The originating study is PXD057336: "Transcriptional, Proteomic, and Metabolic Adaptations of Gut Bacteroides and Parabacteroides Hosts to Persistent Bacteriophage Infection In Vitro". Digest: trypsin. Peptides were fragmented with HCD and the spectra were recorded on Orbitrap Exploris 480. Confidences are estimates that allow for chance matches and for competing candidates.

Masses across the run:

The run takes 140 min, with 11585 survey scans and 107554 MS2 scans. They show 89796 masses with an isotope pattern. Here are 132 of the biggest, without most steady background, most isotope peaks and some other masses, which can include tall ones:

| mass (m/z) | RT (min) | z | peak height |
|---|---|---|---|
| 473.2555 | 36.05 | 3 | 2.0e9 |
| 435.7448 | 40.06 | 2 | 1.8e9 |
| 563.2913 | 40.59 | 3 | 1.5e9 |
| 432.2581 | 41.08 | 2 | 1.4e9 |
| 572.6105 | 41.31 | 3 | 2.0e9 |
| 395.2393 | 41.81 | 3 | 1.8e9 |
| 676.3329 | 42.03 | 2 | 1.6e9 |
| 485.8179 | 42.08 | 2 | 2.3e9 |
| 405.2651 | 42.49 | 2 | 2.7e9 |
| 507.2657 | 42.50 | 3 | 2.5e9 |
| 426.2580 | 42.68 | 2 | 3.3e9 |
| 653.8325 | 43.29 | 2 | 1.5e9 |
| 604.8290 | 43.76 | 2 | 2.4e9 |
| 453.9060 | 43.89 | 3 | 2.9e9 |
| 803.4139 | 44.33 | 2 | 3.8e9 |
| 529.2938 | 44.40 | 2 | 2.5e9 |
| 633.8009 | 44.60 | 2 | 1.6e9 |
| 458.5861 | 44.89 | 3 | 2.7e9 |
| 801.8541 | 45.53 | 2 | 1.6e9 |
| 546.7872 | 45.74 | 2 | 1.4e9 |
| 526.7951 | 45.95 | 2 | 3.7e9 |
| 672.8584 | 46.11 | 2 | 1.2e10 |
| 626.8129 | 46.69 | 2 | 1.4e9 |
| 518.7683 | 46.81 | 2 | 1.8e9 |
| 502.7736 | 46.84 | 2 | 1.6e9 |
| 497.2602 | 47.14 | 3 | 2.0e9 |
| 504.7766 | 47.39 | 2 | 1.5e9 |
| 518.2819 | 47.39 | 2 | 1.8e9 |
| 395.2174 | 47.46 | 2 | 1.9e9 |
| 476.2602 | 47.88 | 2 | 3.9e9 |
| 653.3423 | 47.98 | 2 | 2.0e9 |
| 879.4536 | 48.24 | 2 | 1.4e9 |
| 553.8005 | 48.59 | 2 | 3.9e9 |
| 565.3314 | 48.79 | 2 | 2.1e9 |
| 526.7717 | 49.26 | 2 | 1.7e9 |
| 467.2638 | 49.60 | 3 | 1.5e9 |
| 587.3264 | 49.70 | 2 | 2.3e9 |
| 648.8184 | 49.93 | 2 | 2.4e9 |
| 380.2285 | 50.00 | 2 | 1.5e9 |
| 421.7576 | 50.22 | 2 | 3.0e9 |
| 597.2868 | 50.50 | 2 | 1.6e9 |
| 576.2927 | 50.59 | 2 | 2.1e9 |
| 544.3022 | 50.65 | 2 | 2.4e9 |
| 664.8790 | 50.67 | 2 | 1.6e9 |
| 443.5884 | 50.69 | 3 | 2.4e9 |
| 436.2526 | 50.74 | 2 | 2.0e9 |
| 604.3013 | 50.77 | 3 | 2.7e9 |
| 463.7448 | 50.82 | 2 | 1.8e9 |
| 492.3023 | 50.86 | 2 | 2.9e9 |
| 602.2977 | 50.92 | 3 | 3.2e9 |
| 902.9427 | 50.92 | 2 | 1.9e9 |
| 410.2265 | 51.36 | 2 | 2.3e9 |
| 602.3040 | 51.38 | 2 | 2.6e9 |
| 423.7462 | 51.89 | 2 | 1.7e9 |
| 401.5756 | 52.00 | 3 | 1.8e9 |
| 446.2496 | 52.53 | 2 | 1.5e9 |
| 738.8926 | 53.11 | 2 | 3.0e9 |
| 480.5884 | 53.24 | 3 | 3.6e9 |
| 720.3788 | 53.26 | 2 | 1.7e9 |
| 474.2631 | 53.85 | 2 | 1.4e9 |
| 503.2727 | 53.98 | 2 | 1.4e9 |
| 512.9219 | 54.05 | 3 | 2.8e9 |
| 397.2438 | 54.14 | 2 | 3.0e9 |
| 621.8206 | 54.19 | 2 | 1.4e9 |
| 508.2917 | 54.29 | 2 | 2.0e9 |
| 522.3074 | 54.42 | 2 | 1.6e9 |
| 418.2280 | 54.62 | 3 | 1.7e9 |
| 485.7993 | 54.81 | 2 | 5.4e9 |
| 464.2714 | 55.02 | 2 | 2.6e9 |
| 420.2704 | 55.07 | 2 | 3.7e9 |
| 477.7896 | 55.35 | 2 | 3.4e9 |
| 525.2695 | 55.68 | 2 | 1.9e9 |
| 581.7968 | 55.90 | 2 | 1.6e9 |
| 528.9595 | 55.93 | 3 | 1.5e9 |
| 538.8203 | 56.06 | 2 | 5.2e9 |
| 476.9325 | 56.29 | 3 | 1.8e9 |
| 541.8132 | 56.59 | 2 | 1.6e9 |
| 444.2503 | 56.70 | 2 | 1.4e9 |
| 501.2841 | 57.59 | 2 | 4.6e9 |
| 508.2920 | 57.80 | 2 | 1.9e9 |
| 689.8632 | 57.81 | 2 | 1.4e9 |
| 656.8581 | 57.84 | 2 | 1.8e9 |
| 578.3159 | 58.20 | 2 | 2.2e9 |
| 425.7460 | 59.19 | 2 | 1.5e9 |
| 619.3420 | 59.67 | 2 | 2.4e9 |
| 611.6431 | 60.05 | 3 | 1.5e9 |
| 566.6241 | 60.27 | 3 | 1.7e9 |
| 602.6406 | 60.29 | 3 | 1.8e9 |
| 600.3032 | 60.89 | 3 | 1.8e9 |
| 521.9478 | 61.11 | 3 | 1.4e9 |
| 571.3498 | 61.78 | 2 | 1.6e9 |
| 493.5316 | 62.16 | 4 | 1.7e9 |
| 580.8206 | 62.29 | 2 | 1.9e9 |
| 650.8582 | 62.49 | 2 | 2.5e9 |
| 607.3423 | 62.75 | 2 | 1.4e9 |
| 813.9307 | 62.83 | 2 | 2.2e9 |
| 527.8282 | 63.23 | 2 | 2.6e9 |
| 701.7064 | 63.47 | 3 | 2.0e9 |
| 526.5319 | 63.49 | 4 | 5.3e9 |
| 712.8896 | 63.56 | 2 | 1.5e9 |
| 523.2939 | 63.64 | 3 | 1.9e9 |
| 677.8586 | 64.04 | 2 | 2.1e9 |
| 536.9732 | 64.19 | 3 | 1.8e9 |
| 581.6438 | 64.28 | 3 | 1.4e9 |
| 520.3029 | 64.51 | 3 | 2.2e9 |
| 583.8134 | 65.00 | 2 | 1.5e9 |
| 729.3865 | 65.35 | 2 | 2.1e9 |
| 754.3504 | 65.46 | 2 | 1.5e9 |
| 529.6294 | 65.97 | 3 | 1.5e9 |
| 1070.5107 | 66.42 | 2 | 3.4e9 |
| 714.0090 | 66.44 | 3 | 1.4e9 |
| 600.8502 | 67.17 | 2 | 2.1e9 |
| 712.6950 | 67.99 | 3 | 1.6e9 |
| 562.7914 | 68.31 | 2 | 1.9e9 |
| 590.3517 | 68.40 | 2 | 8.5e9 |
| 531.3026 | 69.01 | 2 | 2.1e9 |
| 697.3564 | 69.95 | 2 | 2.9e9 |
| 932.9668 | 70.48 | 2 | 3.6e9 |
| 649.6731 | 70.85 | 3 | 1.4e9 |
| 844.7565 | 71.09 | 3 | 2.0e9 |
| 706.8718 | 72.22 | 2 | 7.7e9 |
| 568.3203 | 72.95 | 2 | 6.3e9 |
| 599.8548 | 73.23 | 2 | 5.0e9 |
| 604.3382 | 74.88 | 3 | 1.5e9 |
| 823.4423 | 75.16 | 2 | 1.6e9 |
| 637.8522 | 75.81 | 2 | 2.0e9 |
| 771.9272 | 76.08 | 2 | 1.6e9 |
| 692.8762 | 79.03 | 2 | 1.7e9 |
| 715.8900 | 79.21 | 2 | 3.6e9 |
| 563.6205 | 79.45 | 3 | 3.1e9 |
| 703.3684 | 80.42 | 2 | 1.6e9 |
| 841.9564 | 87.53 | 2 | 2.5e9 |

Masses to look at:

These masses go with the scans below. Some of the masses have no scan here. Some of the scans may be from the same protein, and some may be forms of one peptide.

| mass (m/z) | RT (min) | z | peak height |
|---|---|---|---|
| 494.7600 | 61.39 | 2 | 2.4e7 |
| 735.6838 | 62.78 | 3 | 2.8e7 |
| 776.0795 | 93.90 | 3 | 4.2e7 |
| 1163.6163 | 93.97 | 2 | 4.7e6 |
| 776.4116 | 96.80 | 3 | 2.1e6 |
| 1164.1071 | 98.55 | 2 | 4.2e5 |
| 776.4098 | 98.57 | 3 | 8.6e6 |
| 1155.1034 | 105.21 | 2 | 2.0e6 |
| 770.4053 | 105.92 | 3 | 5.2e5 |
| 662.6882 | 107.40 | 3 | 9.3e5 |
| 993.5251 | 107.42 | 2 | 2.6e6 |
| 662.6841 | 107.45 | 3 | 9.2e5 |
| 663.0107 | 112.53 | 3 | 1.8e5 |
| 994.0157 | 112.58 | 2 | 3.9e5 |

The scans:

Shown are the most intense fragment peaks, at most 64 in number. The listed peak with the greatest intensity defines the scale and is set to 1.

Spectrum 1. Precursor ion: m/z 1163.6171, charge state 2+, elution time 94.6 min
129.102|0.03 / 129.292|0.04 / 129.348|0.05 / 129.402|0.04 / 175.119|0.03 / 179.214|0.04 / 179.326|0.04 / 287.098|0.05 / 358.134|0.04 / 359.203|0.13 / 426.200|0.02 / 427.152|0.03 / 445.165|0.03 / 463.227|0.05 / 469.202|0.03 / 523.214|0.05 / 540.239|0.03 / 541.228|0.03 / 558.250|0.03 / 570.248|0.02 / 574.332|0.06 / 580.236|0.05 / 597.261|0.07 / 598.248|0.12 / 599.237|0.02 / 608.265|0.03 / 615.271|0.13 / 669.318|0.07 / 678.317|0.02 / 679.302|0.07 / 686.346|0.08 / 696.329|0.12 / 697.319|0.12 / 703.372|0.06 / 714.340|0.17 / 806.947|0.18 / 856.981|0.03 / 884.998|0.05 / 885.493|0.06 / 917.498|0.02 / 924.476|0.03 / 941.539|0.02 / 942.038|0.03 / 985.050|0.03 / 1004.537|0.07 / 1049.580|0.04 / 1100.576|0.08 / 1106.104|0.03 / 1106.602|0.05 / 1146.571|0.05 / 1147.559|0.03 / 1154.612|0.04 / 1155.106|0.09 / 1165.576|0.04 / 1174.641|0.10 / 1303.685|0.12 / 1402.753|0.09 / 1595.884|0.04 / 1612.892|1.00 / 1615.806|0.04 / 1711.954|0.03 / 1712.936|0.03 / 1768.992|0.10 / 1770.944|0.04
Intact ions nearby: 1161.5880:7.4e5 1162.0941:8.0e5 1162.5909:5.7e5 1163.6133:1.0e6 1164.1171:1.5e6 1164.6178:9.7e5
Assignment: DNGASLGVPIVEGLSTIESKPSR (secure)
Source protein: RagB/SusD family nutrient uptake outer membrane protein (DWX27_19525, A0AAQ0RR61, Bacteroides intestinalis)
Peak labels: 1612.892 = y(15), 806.947 = y(15)²⁺, 714.340 = b(8), 359.203 = y(3), 615.271 = b(7), 598.248 = b(7)-NH3, 1303.685 = y(12), 696.329 = b(8)-H2O, 697.319 = b(8)-NH3, 1768.992 = y(17), 1174.641 = y(11), 1402.753 = y(13), 1155.106 = precursor-NH3²⁺, 686.346 = y(6)-NH3, 1004.537 = y(9), 597.261 = b(7)-H2O, 574.332 = y(5), 885.493 = y(17)²⁺ isotope, 703.372 = y(6), 287.098 = b(3), 1106.602 = y(22)²⁺ isotope, 884.998 = y(17)²⁺, 1154.612 = precursor-H2O²⁺, 358.134 = b(4), 942.038 = y(18)²⁺ isotope, 1711.954 = y(16), 175.119 = y(1), 541.228 = b(6)-NH3, 985.050 = y(19)²⁺, 540.239 = b(6)-H2O, 558.250 = b(6), 445.165 = b(5), 1106.104 = y(22)²⁺, 427.152 = b(5)-H2O, 924.476 = b(10), 941.539 = y(18)²⁺, 917.498 = y(8)

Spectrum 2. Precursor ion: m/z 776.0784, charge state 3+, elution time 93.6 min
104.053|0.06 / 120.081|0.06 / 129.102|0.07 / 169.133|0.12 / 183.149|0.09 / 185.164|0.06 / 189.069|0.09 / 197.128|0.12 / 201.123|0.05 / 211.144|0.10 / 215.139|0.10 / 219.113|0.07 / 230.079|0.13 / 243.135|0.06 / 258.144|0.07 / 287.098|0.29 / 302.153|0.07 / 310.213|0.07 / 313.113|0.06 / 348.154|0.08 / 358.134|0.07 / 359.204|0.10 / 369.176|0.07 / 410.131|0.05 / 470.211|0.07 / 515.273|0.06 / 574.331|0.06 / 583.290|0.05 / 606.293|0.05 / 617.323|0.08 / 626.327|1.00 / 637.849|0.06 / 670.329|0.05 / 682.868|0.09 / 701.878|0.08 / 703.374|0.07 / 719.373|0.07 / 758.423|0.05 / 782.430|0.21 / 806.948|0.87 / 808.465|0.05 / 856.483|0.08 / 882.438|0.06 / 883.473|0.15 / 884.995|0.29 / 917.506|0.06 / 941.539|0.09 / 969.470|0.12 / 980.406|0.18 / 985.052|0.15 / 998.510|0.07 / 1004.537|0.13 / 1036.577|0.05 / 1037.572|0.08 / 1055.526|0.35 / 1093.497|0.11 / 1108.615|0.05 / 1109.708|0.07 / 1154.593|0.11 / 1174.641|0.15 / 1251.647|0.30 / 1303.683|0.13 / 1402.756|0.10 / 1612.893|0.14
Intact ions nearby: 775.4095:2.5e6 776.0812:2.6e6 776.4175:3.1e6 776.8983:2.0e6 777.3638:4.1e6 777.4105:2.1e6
Same neutral mass as scan 1, in a different charge state. Shared peaks include scan 1's y(11), y(12), y(13), y(15), y(15)²⁺, y(17)²⁺, y(18)²⁺ and y(19)²⁺.
Assignment: DNGASLGVPIVEGLSTIESKPSR (secure)
Source protein: RagB/SusD family nutrient uptake outer membrane protein (DWX27_19525, A0AAQ0RR61, Bacteroides intestinalis)
Peak labels: 806.948 = y(15)²⁺, 884.995 = y(17)²⁺, 287.098 = b(3), 985.052 = y(19)²⁺, 1174.641 = y(11), 1612.893 = y(15), 230.079 = b(2), 1004.537 = y(9), 1303.683 = y(12), 359.204 = y(3), 1402.756 = y(13), 941.539 = y(18)²⁺, 856.483 = y(16)²⁺, 701.878 = y(13)²⁺, 703.374 = y(6), 310.213 = int(VPI), 358.134 = b(4), 258.144 = int(SLG), 574.331 = y(5), 917.506 = y(8), 758.423 = y(14)²⁺
Another precursor seems to contribute: MGLPVGDTPGLGPWR [z=2] - 189.069 = b(2), 302.153 = b(3), 515.273 = y(4), 782.430 = y(7), 883.473 = y(8), 998.510 = y(9), 1055.526 = y(10), 1154.593 = y(11), 1251.647 = y(12)

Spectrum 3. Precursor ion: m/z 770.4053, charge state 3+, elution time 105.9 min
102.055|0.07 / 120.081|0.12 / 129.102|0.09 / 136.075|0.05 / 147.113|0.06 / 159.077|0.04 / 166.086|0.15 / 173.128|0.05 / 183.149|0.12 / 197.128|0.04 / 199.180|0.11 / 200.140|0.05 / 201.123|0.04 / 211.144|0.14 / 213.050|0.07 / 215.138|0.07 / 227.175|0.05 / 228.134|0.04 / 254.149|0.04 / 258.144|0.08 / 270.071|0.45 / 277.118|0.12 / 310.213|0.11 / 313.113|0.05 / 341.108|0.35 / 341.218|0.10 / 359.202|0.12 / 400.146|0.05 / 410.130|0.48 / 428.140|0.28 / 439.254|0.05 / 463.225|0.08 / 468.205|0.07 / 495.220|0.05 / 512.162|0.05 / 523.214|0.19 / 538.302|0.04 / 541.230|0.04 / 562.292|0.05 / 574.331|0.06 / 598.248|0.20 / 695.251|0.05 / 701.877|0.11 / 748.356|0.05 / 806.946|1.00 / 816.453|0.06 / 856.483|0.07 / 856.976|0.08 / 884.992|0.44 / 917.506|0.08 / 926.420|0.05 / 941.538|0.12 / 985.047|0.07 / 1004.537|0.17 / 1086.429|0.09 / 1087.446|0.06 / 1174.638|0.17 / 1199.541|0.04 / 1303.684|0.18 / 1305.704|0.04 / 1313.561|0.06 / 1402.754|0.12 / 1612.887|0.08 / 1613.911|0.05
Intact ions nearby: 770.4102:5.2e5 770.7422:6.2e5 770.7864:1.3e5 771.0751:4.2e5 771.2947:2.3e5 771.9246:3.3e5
Against scan 2, the neutral mass is about 17.02 Da lighter. Recurring here: that scan's y(13), y(13)²⁺, y(15), y(15)²⁺, y(16)²⁺, y(17)²⁺, y(18)²⁺ and y(19)²⁺. Shifted by that mass: scan 2's b(3) to 270.071, b(4) to 341.108.
Assignment: DN[-17.0265]GASLGVPIVEGLSTIESKPSR (favoured)
Source protein: RagB/SusD family nutrient uptake outer membrane protein (DWX27_19525, A0AAQ0RR61, Bacteroides intestinalis), if the peptide is right
Peak labels: 806.946 = y(15)²⁺, 410.130 = b(5)-H2O, 270.071 = b(3), 884.992 = y(17)²⁺, 341.108 = b(4), 428.140 = b(5), 598.248 = b(7), 523.214 = b(6)-H2O, 1303.684 = y(12), 1004.537 = y(9), 1174.638 = y(11), 211.144 = int(PI), 941.538 = y(18)²⁺, 1402.754 = y(13), 359.202 = y(3), 183.149 = int(PI-CO), 310.213 = int(VPI), 701.877 = y(13)²⁺, 917.506 = y(8), 1612.887 = y(15), 258.144 = int(SLG), 213.050 = b(2), 102.055 = E immonium, 215.138 = int(TI), 985.047 = y(19)²⁺, 856.483 = y(16)²⁺, 574.331 = y(5), 816.453 = y(7), 313.113 = a(4), 400.146 = a(5), 173.128 = int(SL-CO), 439.254 = int(PIVE), 201.123 = int(SL), 254.149 = int(GVP), 541.230 = b(6), 197.128 = int(VP), 159.077 = int(AS)

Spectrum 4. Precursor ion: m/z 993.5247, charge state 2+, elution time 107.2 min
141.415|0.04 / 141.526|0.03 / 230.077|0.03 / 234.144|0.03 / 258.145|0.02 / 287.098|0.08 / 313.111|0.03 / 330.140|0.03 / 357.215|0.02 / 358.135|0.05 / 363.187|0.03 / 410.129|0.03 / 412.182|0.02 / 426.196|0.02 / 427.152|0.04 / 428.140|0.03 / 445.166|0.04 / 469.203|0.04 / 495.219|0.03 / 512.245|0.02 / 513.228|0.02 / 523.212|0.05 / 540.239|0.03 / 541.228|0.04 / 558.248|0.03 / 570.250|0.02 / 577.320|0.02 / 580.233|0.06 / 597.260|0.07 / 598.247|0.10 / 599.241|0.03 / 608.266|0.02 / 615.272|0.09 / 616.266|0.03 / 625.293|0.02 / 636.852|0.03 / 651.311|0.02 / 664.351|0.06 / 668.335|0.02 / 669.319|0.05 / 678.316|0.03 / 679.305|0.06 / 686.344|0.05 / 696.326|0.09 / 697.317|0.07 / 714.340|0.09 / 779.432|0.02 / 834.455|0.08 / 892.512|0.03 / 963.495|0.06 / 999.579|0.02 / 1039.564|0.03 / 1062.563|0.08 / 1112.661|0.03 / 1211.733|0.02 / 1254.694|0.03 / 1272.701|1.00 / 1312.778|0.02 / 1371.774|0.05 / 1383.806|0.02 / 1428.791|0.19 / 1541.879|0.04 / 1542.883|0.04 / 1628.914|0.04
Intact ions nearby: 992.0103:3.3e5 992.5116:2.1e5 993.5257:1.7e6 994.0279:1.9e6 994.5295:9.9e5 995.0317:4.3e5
Against scan 2, this peptide measures about 340.18 Da lighter. Shared peaks include that scan's b(2), b(3) and b(4). Shifted by that mass: that scan's y(6) to 363.187 (y(3) here), y(8) to 577.320 (y(5) here), y(9) to 664.351 (y(6) here), y(11) to 834.455 (y(8) here), y(12) to 963.495 (y(9) here).
Assignment: DNGASLGVPIVEGLSTIESK (secure)
Source protein: RagB/SusD family nutrient uptake outer membrane protein (DWX27_19525, A0AAQ0RR61, Bacteroides intestinalis)
Peak labels: 1272.701 = y(12), 1428.791 = y(14), 598.247 = b(7)-NH3, 714.340 = b(8), 696.326 = b(8)-H2O, 615.272 = b(7), 287.098 = b(3), 834.455 = y(8), 1062.563 = y(10), 697.317 = b(8)-NH3, 597.260 = b(7)-H2O, 963.495 = y(9), 664.351 = y(6), 1371.774 = y(13), 358.135 = b(4), 686.344 = a(8), 1542.883 = y(15) isotope, 445.166 = b(5), 1628.914 = y(16), 1541.879 = y(15), 427.152 = b(5)-H2O, 541.228 = b(6)-NH3, 428.140 = b(5)-NH3, 1254.694 = y(12)-H2O, 636.852 = y(12)²⁺, 540.239 = b(6)-H2O, 558.248 = b(6), 230.077 = b(2), 330.140 = a(4), 363.187 = y(3), 234.144 = y(2), 577.320 = y(5), 258.145 = int(SLG), 357.215 = int(SLGV)

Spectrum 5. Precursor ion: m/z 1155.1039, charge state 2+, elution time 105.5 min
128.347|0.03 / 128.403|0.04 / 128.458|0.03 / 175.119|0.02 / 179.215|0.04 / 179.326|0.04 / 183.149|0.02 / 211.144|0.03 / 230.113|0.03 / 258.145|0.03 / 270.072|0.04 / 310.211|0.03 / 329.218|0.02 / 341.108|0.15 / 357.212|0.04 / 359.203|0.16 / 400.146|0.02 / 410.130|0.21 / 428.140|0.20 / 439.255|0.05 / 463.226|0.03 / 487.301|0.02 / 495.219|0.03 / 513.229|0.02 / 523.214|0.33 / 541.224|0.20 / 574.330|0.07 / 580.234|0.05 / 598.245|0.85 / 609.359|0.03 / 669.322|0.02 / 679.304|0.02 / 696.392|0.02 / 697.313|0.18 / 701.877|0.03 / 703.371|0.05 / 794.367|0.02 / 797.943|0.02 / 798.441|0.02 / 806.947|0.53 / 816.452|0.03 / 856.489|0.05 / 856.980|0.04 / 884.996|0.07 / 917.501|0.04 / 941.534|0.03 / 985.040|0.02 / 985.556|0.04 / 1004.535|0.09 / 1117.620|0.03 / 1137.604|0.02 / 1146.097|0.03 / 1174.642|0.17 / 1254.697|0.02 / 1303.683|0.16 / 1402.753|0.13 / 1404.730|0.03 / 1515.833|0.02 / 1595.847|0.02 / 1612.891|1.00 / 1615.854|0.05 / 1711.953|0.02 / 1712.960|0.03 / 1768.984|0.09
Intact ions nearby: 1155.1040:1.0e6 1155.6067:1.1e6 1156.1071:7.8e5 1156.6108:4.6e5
Relative to scan 2, the neutral mass is about 17.02 Da lighter. The peaks in common include that scan's y(12), y(13), y(13)²⁺, y(15), y(15)²⁺, y(16)²⁺, y(17)²⁺ and y(18)²⁺. Moved by the same mass: that scan's b(3) to 270.072, b(4) to 341.108.
Assignment: DN[-17.0265]GASLGVPIVEGLSTIESKPSR (favoured)
Source protein: RagB/SusD family nutrient uptake outer membrane protein (DWX27_19525, A0AAQ0RR61, Bacteroides intestinalis), if the peptide is right
Peak labels: 1612.891 = y(15), 598.245 = b(7), 806.947 = y(15)²⁺, 523.214 = b(6)-H2O, 410.130 = b(5)-H2O, 541.224 = b(6), 428.140 = b(5), 697.313 = b(8), 1174.642 = y(11), 1303.683 = y(12), 359.203 = y(3), 341.108 = b(4), 1402.753 = y(13), 1768.984 = y(17), 1004.535 = y(9), 884.996 = y(17)²⁺, 574.330 = y(5), 703.371 = y(6), 580.234 = b(7)-H2O, 439.255 = int(PIVE), 856.489 = y(16)²⁺, 270.072 = b(3), 357.212 = int(SLGV), 917.501 = y(8), 1146.097 = precursor-H2O²⁺, 258.145 = int(SLG), 941.534 = y(18)²⁺, 609.359 = int(PIVEGL), 1117.620 = y(10), 211.144 = int(PI), 816.452 = y(7), 701.877 = y(13)²⁺, 310.211 = int(VPI), 1712.960 = y(16) isotope, 794.367 = b(9), 1595.847 = y(15)-NH3, 669.322 = a(8), 1515.833 = y(14), 183.149 = int(PI-CO), 487.301 = y(4), 1711.953 = y(16), 400.146 = a(5), 513.229 = a(6), 679.304 = b(8)-H2O, 798.441 = y(7)-H2O, 175.119 = y(1), 797.943 = y(15)-H2O²⁺

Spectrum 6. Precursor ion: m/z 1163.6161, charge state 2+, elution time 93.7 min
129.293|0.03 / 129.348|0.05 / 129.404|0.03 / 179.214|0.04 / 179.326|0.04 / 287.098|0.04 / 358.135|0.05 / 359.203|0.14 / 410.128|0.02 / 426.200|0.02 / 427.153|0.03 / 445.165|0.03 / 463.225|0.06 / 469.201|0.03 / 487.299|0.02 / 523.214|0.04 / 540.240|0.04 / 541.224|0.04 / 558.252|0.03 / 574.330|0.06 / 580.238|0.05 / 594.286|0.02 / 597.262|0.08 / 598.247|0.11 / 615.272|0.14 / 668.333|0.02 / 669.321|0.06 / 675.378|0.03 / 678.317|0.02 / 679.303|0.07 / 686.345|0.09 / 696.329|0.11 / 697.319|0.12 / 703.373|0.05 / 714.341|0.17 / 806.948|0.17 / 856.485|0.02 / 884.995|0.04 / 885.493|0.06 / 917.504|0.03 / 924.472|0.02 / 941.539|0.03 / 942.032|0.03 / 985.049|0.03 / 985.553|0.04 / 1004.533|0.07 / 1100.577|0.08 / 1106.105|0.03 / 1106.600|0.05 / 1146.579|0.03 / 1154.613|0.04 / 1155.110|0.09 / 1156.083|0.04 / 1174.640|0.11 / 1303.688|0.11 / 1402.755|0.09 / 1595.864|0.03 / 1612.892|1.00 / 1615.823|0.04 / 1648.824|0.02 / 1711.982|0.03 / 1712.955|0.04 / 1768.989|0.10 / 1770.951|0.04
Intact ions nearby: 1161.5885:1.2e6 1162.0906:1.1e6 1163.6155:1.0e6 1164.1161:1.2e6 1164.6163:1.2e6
Same precursor as scan 1. The peaks in common include scan 1's y(13), y(15), y(15)²⁺, y(17), y(17)²⁺, y(18)²⁺, y(19)²⁺ and y(22)²⁺.
Assignment: DNGASLGVPIVEGLSTIESKPSR (secure)
Source protein: RagB/SusD family nutrient uptake outer membrane protein (DWX27_19525, A0AAQ0RR61, Bacteroides intestinalis)
Peak labels: 1612.892 = y(15), 806.948 = y(15)²⁺, 714.341 = b(8), 359.203 = y(3), 615.272 = b(7), 697.319 = b(8)-NH3, 1174.640 = y(11), 1303.688 = y(12), 696.329 = b(8)-H2O, 598.247 = b(7)-NH3, 1768.989 = y(17), 1402.755 = y(13), 686.345 = y(6)-NH3, 1155.110 = precursor-NH3²⁺, 597.262 = b(7)-H2O, 1004.533 = y(9), 574.330 = y(5), 885.493 = y(17)²⁺ isotope, 703.373 = y(6), 358.135 = b(4), 1106.600 = y(22)²⁺ isotope, 287.098 = b(3), 985.553 = y(19)²⁺ isotope, 541.224 = b(6)-NH3, 540.240 = b(6)-H2O, 1154.613 = precursor-H2O²⁺, 884.995 = y(17)²⁺, 942.032 = y(18)²⁺ isotope, 445.165 = b(5), 558.252 = b(6), 985.049 = y(19)²⁺, 917.504 = y(8), 1106.105 = y(22)²⁺, 1595.864 = y(15)-NH3, 427.153 = b(5)-H2O, 941.539 = y(18)²⁺, 856.485 = y(16)²⁺, 924.472 = b(10), 487.299 = y(4)

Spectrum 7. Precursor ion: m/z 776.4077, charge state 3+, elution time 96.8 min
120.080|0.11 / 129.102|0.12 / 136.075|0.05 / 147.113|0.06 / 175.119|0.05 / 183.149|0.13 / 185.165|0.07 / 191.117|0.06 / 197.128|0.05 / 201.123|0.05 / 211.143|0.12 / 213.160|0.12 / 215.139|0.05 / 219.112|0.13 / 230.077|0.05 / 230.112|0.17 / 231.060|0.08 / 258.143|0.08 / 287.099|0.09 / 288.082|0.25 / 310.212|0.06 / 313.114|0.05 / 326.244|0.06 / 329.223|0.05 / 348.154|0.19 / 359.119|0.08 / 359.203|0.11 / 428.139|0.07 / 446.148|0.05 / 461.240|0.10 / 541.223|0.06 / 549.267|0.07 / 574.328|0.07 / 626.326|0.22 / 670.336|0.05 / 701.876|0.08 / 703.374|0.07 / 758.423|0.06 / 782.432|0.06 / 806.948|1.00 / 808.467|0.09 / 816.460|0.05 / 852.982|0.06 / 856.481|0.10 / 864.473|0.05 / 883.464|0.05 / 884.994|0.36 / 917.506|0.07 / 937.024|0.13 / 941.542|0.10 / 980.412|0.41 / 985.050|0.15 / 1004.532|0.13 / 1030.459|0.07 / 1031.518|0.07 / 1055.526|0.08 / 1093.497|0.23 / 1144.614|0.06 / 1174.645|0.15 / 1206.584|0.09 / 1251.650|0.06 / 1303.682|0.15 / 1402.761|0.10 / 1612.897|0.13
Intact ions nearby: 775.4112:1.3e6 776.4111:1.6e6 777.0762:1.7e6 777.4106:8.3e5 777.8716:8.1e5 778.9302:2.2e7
Against scan 1, the neutral mass is about 0.98 Da heavier. The peaks in common include scan 1's y(11), y(12), y(13), y(15), y(15)²⁺, y(17)²⁺, y(18)²⁺ and y(19)²⁺. Shifted by that mass: scan 1's b(3) to 288.082, b(4) to 359.119, b(5) to 446.148.
Assignment: DN[+0.9840]GASLGVPIVEGLSTIESKPSR (probable)
Source protein: RagB/SusD family nutrient uptake outer membrane protein (DWX27_19525, A0AAQ0RR61, Bacteroides intestinalis)
Peak labels: 806.948 = y(15)²⁺, 884.994 = y(17)²⁺, 288.082 = b(3), 1174.645 = y(11), 985.050 = y(19)²⁺, 1303.682 = y(12), 1004.532 = y(9), 183.149 = int(PI-CO), 1612.897 = y(15), 211.143 = int(PI), 213.160 = int(IV), 359.203 = y(3), 941.542 = y(18)²⁺, 1402.761 = y(13), 856.481 = y(16)²⁺, 701.876 = y(13)²⁺, 258.143 = int(SLG), 359.119 = b(4), 231.060 = b(2), 574.328 = y(5), 917.506 = y(8), 703.374 = y(6), 428.139 = b(5)-H2O, 185.165 = int(IV-CO), 310.212 = int(VPI), 758.423 = y(14)²⁺, 541.223 = b(6)-H2O, 197.128 = int(VP), 215.139 = int(TI), 446.148 = b(5), 816.460 = y(7), 201.123 = int(SL), 175.119 = y(1)

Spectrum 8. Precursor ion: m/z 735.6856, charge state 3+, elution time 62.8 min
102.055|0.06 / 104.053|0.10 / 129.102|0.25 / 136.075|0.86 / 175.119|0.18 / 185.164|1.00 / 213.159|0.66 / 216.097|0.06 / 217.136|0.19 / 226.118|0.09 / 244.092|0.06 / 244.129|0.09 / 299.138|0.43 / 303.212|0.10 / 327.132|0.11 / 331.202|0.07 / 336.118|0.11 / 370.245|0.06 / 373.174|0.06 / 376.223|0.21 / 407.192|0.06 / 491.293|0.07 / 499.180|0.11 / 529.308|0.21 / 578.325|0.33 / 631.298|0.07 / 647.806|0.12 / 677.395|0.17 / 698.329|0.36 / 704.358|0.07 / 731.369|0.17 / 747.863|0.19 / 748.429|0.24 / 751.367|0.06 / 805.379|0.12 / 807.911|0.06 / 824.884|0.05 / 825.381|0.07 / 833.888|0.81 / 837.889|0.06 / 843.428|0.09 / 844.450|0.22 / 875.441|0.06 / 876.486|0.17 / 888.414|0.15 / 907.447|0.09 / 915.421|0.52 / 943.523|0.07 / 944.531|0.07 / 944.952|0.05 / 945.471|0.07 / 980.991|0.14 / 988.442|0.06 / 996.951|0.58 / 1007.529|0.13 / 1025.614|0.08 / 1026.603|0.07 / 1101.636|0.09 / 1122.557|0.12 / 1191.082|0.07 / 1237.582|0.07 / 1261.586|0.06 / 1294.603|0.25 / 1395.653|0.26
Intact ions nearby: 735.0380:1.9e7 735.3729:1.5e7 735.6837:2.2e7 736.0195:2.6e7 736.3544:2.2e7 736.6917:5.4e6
Assignment: LVYYGDVTGDDMQAVSSTKR (secure)
Source protein: RagB/SusD family nutrient uptake outer membrane protein (DWX27_19525, A0AAQ0RR61, Bacteroides intestinalis)
Peak labels: 185.164 = a(2), 136.075 = Y immonium, 833.888 = y(16)²⁺, 213.159 = b(2), 996.951 = y(18)²⁺, 915.421 = y(17)²⁺, 299.138 = int(YY-CO), 698.329 = y(13)²⁺, 578.325 = y(5), 1395.653 = y(13), 1294.603 = y(12), 748.429 = y(7), 376.223 = b(3), 747.863 = y(14)²⁺, 175.119 = y(1), 876.486 = y(8), 677.395 = y(6), 1007.529 = y(9), 1122.557 = y(10), 647.806 = y(12)²⁺, 805.379 = y(15)²⁺, 336.118 = int(YGD), 327.132 = int(YY), 499.180 = int(YYGD), 104.053 = M immonium, 303.212 = y(2), 1237.582 = y(11), 491.293 = y(4), 825.381 = y(16)-NH3²⁺, 373.174 = int(GDVT), 988.442 = y(18)-NH3²⁺, 824.884 = y(16)-H2O²⁺
Another precursor seems to contribute: DKFQAINEANEVLSDPEKR [z=3] - 244.129 = b(2), 529.308 = y(4), 731.369 = y(6), 844.450 = y(7), 943.523 = y(8)

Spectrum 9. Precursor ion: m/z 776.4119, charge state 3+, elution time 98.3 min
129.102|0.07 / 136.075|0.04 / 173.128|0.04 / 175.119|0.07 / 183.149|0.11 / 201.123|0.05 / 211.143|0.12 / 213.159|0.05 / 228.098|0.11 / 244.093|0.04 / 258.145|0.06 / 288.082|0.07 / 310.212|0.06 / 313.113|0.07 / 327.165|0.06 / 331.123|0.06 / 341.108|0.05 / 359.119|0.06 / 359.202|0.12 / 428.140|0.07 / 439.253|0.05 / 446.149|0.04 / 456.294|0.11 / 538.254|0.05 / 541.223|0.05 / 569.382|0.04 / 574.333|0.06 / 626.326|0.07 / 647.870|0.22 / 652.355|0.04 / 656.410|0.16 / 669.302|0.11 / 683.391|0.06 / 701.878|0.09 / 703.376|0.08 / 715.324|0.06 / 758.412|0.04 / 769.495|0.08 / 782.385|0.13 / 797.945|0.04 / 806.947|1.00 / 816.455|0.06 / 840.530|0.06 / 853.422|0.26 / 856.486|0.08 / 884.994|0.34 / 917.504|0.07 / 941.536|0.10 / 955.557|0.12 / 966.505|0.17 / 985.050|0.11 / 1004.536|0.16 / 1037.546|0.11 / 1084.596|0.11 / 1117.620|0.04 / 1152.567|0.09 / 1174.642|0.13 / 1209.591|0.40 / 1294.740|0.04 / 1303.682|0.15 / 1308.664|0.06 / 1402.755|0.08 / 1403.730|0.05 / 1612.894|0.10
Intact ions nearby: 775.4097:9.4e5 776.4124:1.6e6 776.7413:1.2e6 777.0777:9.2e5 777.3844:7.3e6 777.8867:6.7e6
The same precursor as scan 7, but 2 min later. Shared peaks include scan 7's y(13), y(13)²⁺, y(15), y(15)²⁺, y(16)²⁺, y(17)²⁺, y(18)²⁺ and y(19)²⁺.
Assignment: DN[+0.9840]GASLGVPIVEGLSTIESKPSR (probable)
Source protein: RagB/SusD family nutrient uptake outer membrane protein (DWX27_19525, A0AAQ0RR61, Bacteroides intestinalis)
Peak labels: 806.947 = y(15)²⁺, 884.994 = y(17)²⁺, 1004.536 = y(9), 1303.682 = y(12), 1174.642 = y(11), 211.143 = int(PI), 359.202 = y(3), 183.149 = int(PI-CO), 985.050 = y(19)²⁺, 1612.894 = y(15), 941.536 = y(18)²⁺, 701.878 = y(13)²⁺, 1402.755 = y(13), 856.486 = y(16)²⁺, 703.376 = y(6), 288.082 = b(3), 428.140 = b(5)-H2O, 917.504 = y(8), 175.119 = y(1), 331.123 = a(4), 310.212 = int(VPI), 359.119 = b(4), 816.455 = y(7), 258.145 = int(SLG), 715.324 = b(8), 574.333 = y(5), 439.253 = int(PIVE), 201.123 = int(SL), 213.159 = int(IV), 541.223 = b(6)-H2O, 341.108 = b(4)-H2O, 244.093 = int(N[+0.9840]GA), 173.128 = int(SL-CO), 1117.620 = y(10), 446.149 = b(5), 797.945 = y(15)-H2O²⁺

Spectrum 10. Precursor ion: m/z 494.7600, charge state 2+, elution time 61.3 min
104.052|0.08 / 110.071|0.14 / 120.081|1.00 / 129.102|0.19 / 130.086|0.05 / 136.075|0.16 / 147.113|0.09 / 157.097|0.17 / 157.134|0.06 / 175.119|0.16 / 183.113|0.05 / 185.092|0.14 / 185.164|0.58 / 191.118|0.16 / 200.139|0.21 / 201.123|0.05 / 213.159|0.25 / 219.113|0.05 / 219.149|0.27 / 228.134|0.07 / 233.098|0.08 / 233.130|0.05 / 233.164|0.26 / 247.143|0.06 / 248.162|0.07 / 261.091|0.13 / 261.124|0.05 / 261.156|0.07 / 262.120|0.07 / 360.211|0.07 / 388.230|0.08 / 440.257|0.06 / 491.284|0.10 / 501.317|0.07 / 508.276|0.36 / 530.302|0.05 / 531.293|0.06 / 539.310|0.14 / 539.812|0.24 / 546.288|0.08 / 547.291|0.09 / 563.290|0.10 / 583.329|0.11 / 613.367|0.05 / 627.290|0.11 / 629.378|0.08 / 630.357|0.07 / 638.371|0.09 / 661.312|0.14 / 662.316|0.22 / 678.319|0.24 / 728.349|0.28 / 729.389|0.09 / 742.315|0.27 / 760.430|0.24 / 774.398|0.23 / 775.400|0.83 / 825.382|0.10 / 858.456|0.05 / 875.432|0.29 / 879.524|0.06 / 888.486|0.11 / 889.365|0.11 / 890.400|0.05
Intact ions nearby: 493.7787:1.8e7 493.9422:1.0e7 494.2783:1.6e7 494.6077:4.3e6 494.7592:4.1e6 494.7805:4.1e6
Assignment: IFGYPYTK (secure)
Source protein: RagB/SusD family nutrient uptake outer membrane protein (DWX27_19525, A0AAQ0RR61, Bacteroides intestinalis)
Peak labels: 120.081 = F immonium, 508.276 = y(4), 875.432 = y(7), 728.349 = y(6), 233.164 = a(2), 129.102 = y(1)-H2O, 136.075 = Y immonium, 147.113 = y(1), 261.156 = b(2), 248.162 = y(2), 130.086 = y(1)-NH3

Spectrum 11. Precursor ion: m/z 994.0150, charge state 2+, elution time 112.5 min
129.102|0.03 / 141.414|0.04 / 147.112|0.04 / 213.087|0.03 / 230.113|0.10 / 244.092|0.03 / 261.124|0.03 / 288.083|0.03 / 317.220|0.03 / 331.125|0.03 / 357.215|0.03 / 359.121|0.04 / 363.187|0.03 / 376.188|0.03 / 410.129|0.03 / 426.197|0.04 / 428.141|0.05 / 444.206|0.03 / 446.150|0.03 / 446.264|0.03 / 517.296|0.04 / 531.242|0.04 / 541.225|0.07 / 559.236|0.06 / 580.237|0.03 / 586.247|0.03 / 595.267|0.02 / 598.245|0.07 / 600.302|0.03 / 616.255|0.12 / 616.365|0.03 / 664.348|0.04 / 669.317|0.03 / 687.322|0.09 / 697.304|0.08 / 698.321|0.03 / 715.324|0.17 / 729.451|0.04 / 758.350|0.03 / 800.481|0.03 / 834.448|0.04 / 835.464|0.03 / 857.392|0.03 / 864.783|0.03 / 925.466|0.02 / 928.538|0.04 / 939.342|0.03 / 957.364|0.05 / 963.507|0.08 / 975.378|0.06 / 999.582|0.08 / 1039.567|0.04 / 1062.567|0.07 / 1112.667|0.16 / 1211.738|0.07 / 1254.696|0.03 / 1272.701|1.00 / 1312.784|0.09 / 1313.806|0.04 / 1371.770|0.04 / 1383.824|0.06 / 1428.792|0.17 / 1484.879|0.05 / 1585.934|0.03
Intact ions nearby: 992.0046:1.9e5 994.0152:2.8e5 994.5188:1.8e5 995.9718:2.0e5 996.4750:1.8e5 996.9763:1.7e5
Assignment: DDGASLGVPIIEGLSTIDSK (probable)
Source protein: a variant or close relative of RagB/SusD family nutrient uptake outer membrane protein (DWX27_19525, A0AAQ0RR61, Bacteroides intestinalis)
Peak labels: 1272.701 = y(12), 1428.792 = y(14), 715.324 = b(8), 616.255 = b(7), 1062.567 = y(10), 598.245 = b(7)-H2O, 541.225 = b(6)-H2O, 559.236 = b(6), 428.141 = b(5)-H2O, 1371.770 = y(13), 531.242 = a(6), 359.121 = b(4), 147.112 = y(1), 244.092 = int(DGA), 129.102 = y(1)-H2O, 331.125 = a(4), 1254.696 = y(12)-H2O, 357.215 = int(SLGV), 288.083 = b(3), 446.150 = b(5), 925.466 = b(10)

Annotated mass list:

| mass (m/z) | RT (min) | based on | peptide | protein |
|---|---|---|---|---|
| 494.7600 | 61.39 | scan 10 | IFGYPYTK | RagB/SusD family nutrient uptake outer membrane protein (A0AAQ0RR61) |
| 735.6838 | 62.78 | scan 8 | LVYYGDVTGDDMQAVSSTKR | RagB/SusD family nutrient uptake outer membrane protein (A0AAQ0RR61) |
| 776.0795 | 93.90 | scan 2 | DNGASLGVPIVEGLSTIESKPSR | RagB/SusD family nutrient uptake outer membrane protein (A0AAQ0RR61) |
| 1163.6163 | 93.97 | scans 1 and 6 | DNGASLGVPIVEGLSTIESKPSR | RagB/SusD family nutrient uptake outer membrane protein (A0AAQ0RR61) |
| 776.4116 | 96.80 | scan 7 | DN[+0.9840]GASLGVPIVEGLSTIESKPSR | RagB/SusD family nutrient uptake outer membrane protein (A0AAQ0RR61) |
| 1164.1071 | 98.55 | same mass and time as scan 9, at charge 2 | DN[+0.9840]GASLGVPIVEGLSTIESKPSR | RagB/SusD family nutrient uptake outer membrane protein (A0AAQ0RR61) |
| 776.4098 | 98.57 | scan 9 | DN[+0.9840]GASLGVPIVEGLSTIESKPSR | RagB/SusD family nutrient uptake outer membrane protein (A0AAQ0RR61) |
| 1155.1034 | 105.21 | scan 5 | DN[-17.0265]GASLGVPIVEGLSTIESKPSR (uncertain) | RagB/SusD family nutrient uptake outer membrane protein (A0AAQ0RR61), if the peptide is right |
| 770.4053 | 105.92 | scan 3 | DN[-17.0265]GASLGVPIVEGLSTIESKPSR (uncertain) | RagB/SusD family nutrient uptake outer membrane protein (A0AAQ0RR61), if the peptide is right |
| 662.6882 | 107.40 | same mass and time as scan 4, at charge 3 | DNGASLGVPIVEGLSTIESK | RagB/SusD family nutrient uptake outer membrane protein (A0AAQ0RR61) |
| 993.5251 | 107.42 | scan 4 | DNGASLGVPIVEGLSTIESK | RagB/SusD family nutrient uptake outer membrane protein (A0AAQ0RR61) |
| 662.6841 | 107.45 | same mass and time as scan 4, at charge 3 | DNGASLGVPIVEGLSTIESK | RagB/SusD family nutrient uptake outer membrane protein (A0AAQ0RR61) |
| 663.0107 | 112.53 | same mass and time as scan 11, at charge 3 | DDGASLGVPIIEGLSTIDSK | a variant or close relative of RagB/SusD family nutrient uptake outer membrane protein (A0AAQ0RR61) |
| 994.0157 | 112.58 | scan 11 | DDGASLGVPIIEGLSTIDSK | a variant or close relative of RagB/SusD family nutrient uptake outer membrane protein (A0AAQ0RR61) |

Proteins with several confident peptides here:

- Scans 1, 2, 4, 6, 7, 8, 9, 10 and 11: 5 peptides of RagB/SusD family nutrient uptake outer membrane protein (DWX27_19525, A0AAQ0RR61, Bacteroides intestinalis) or of its close relatives. Scans 3 and 5 may belong here too.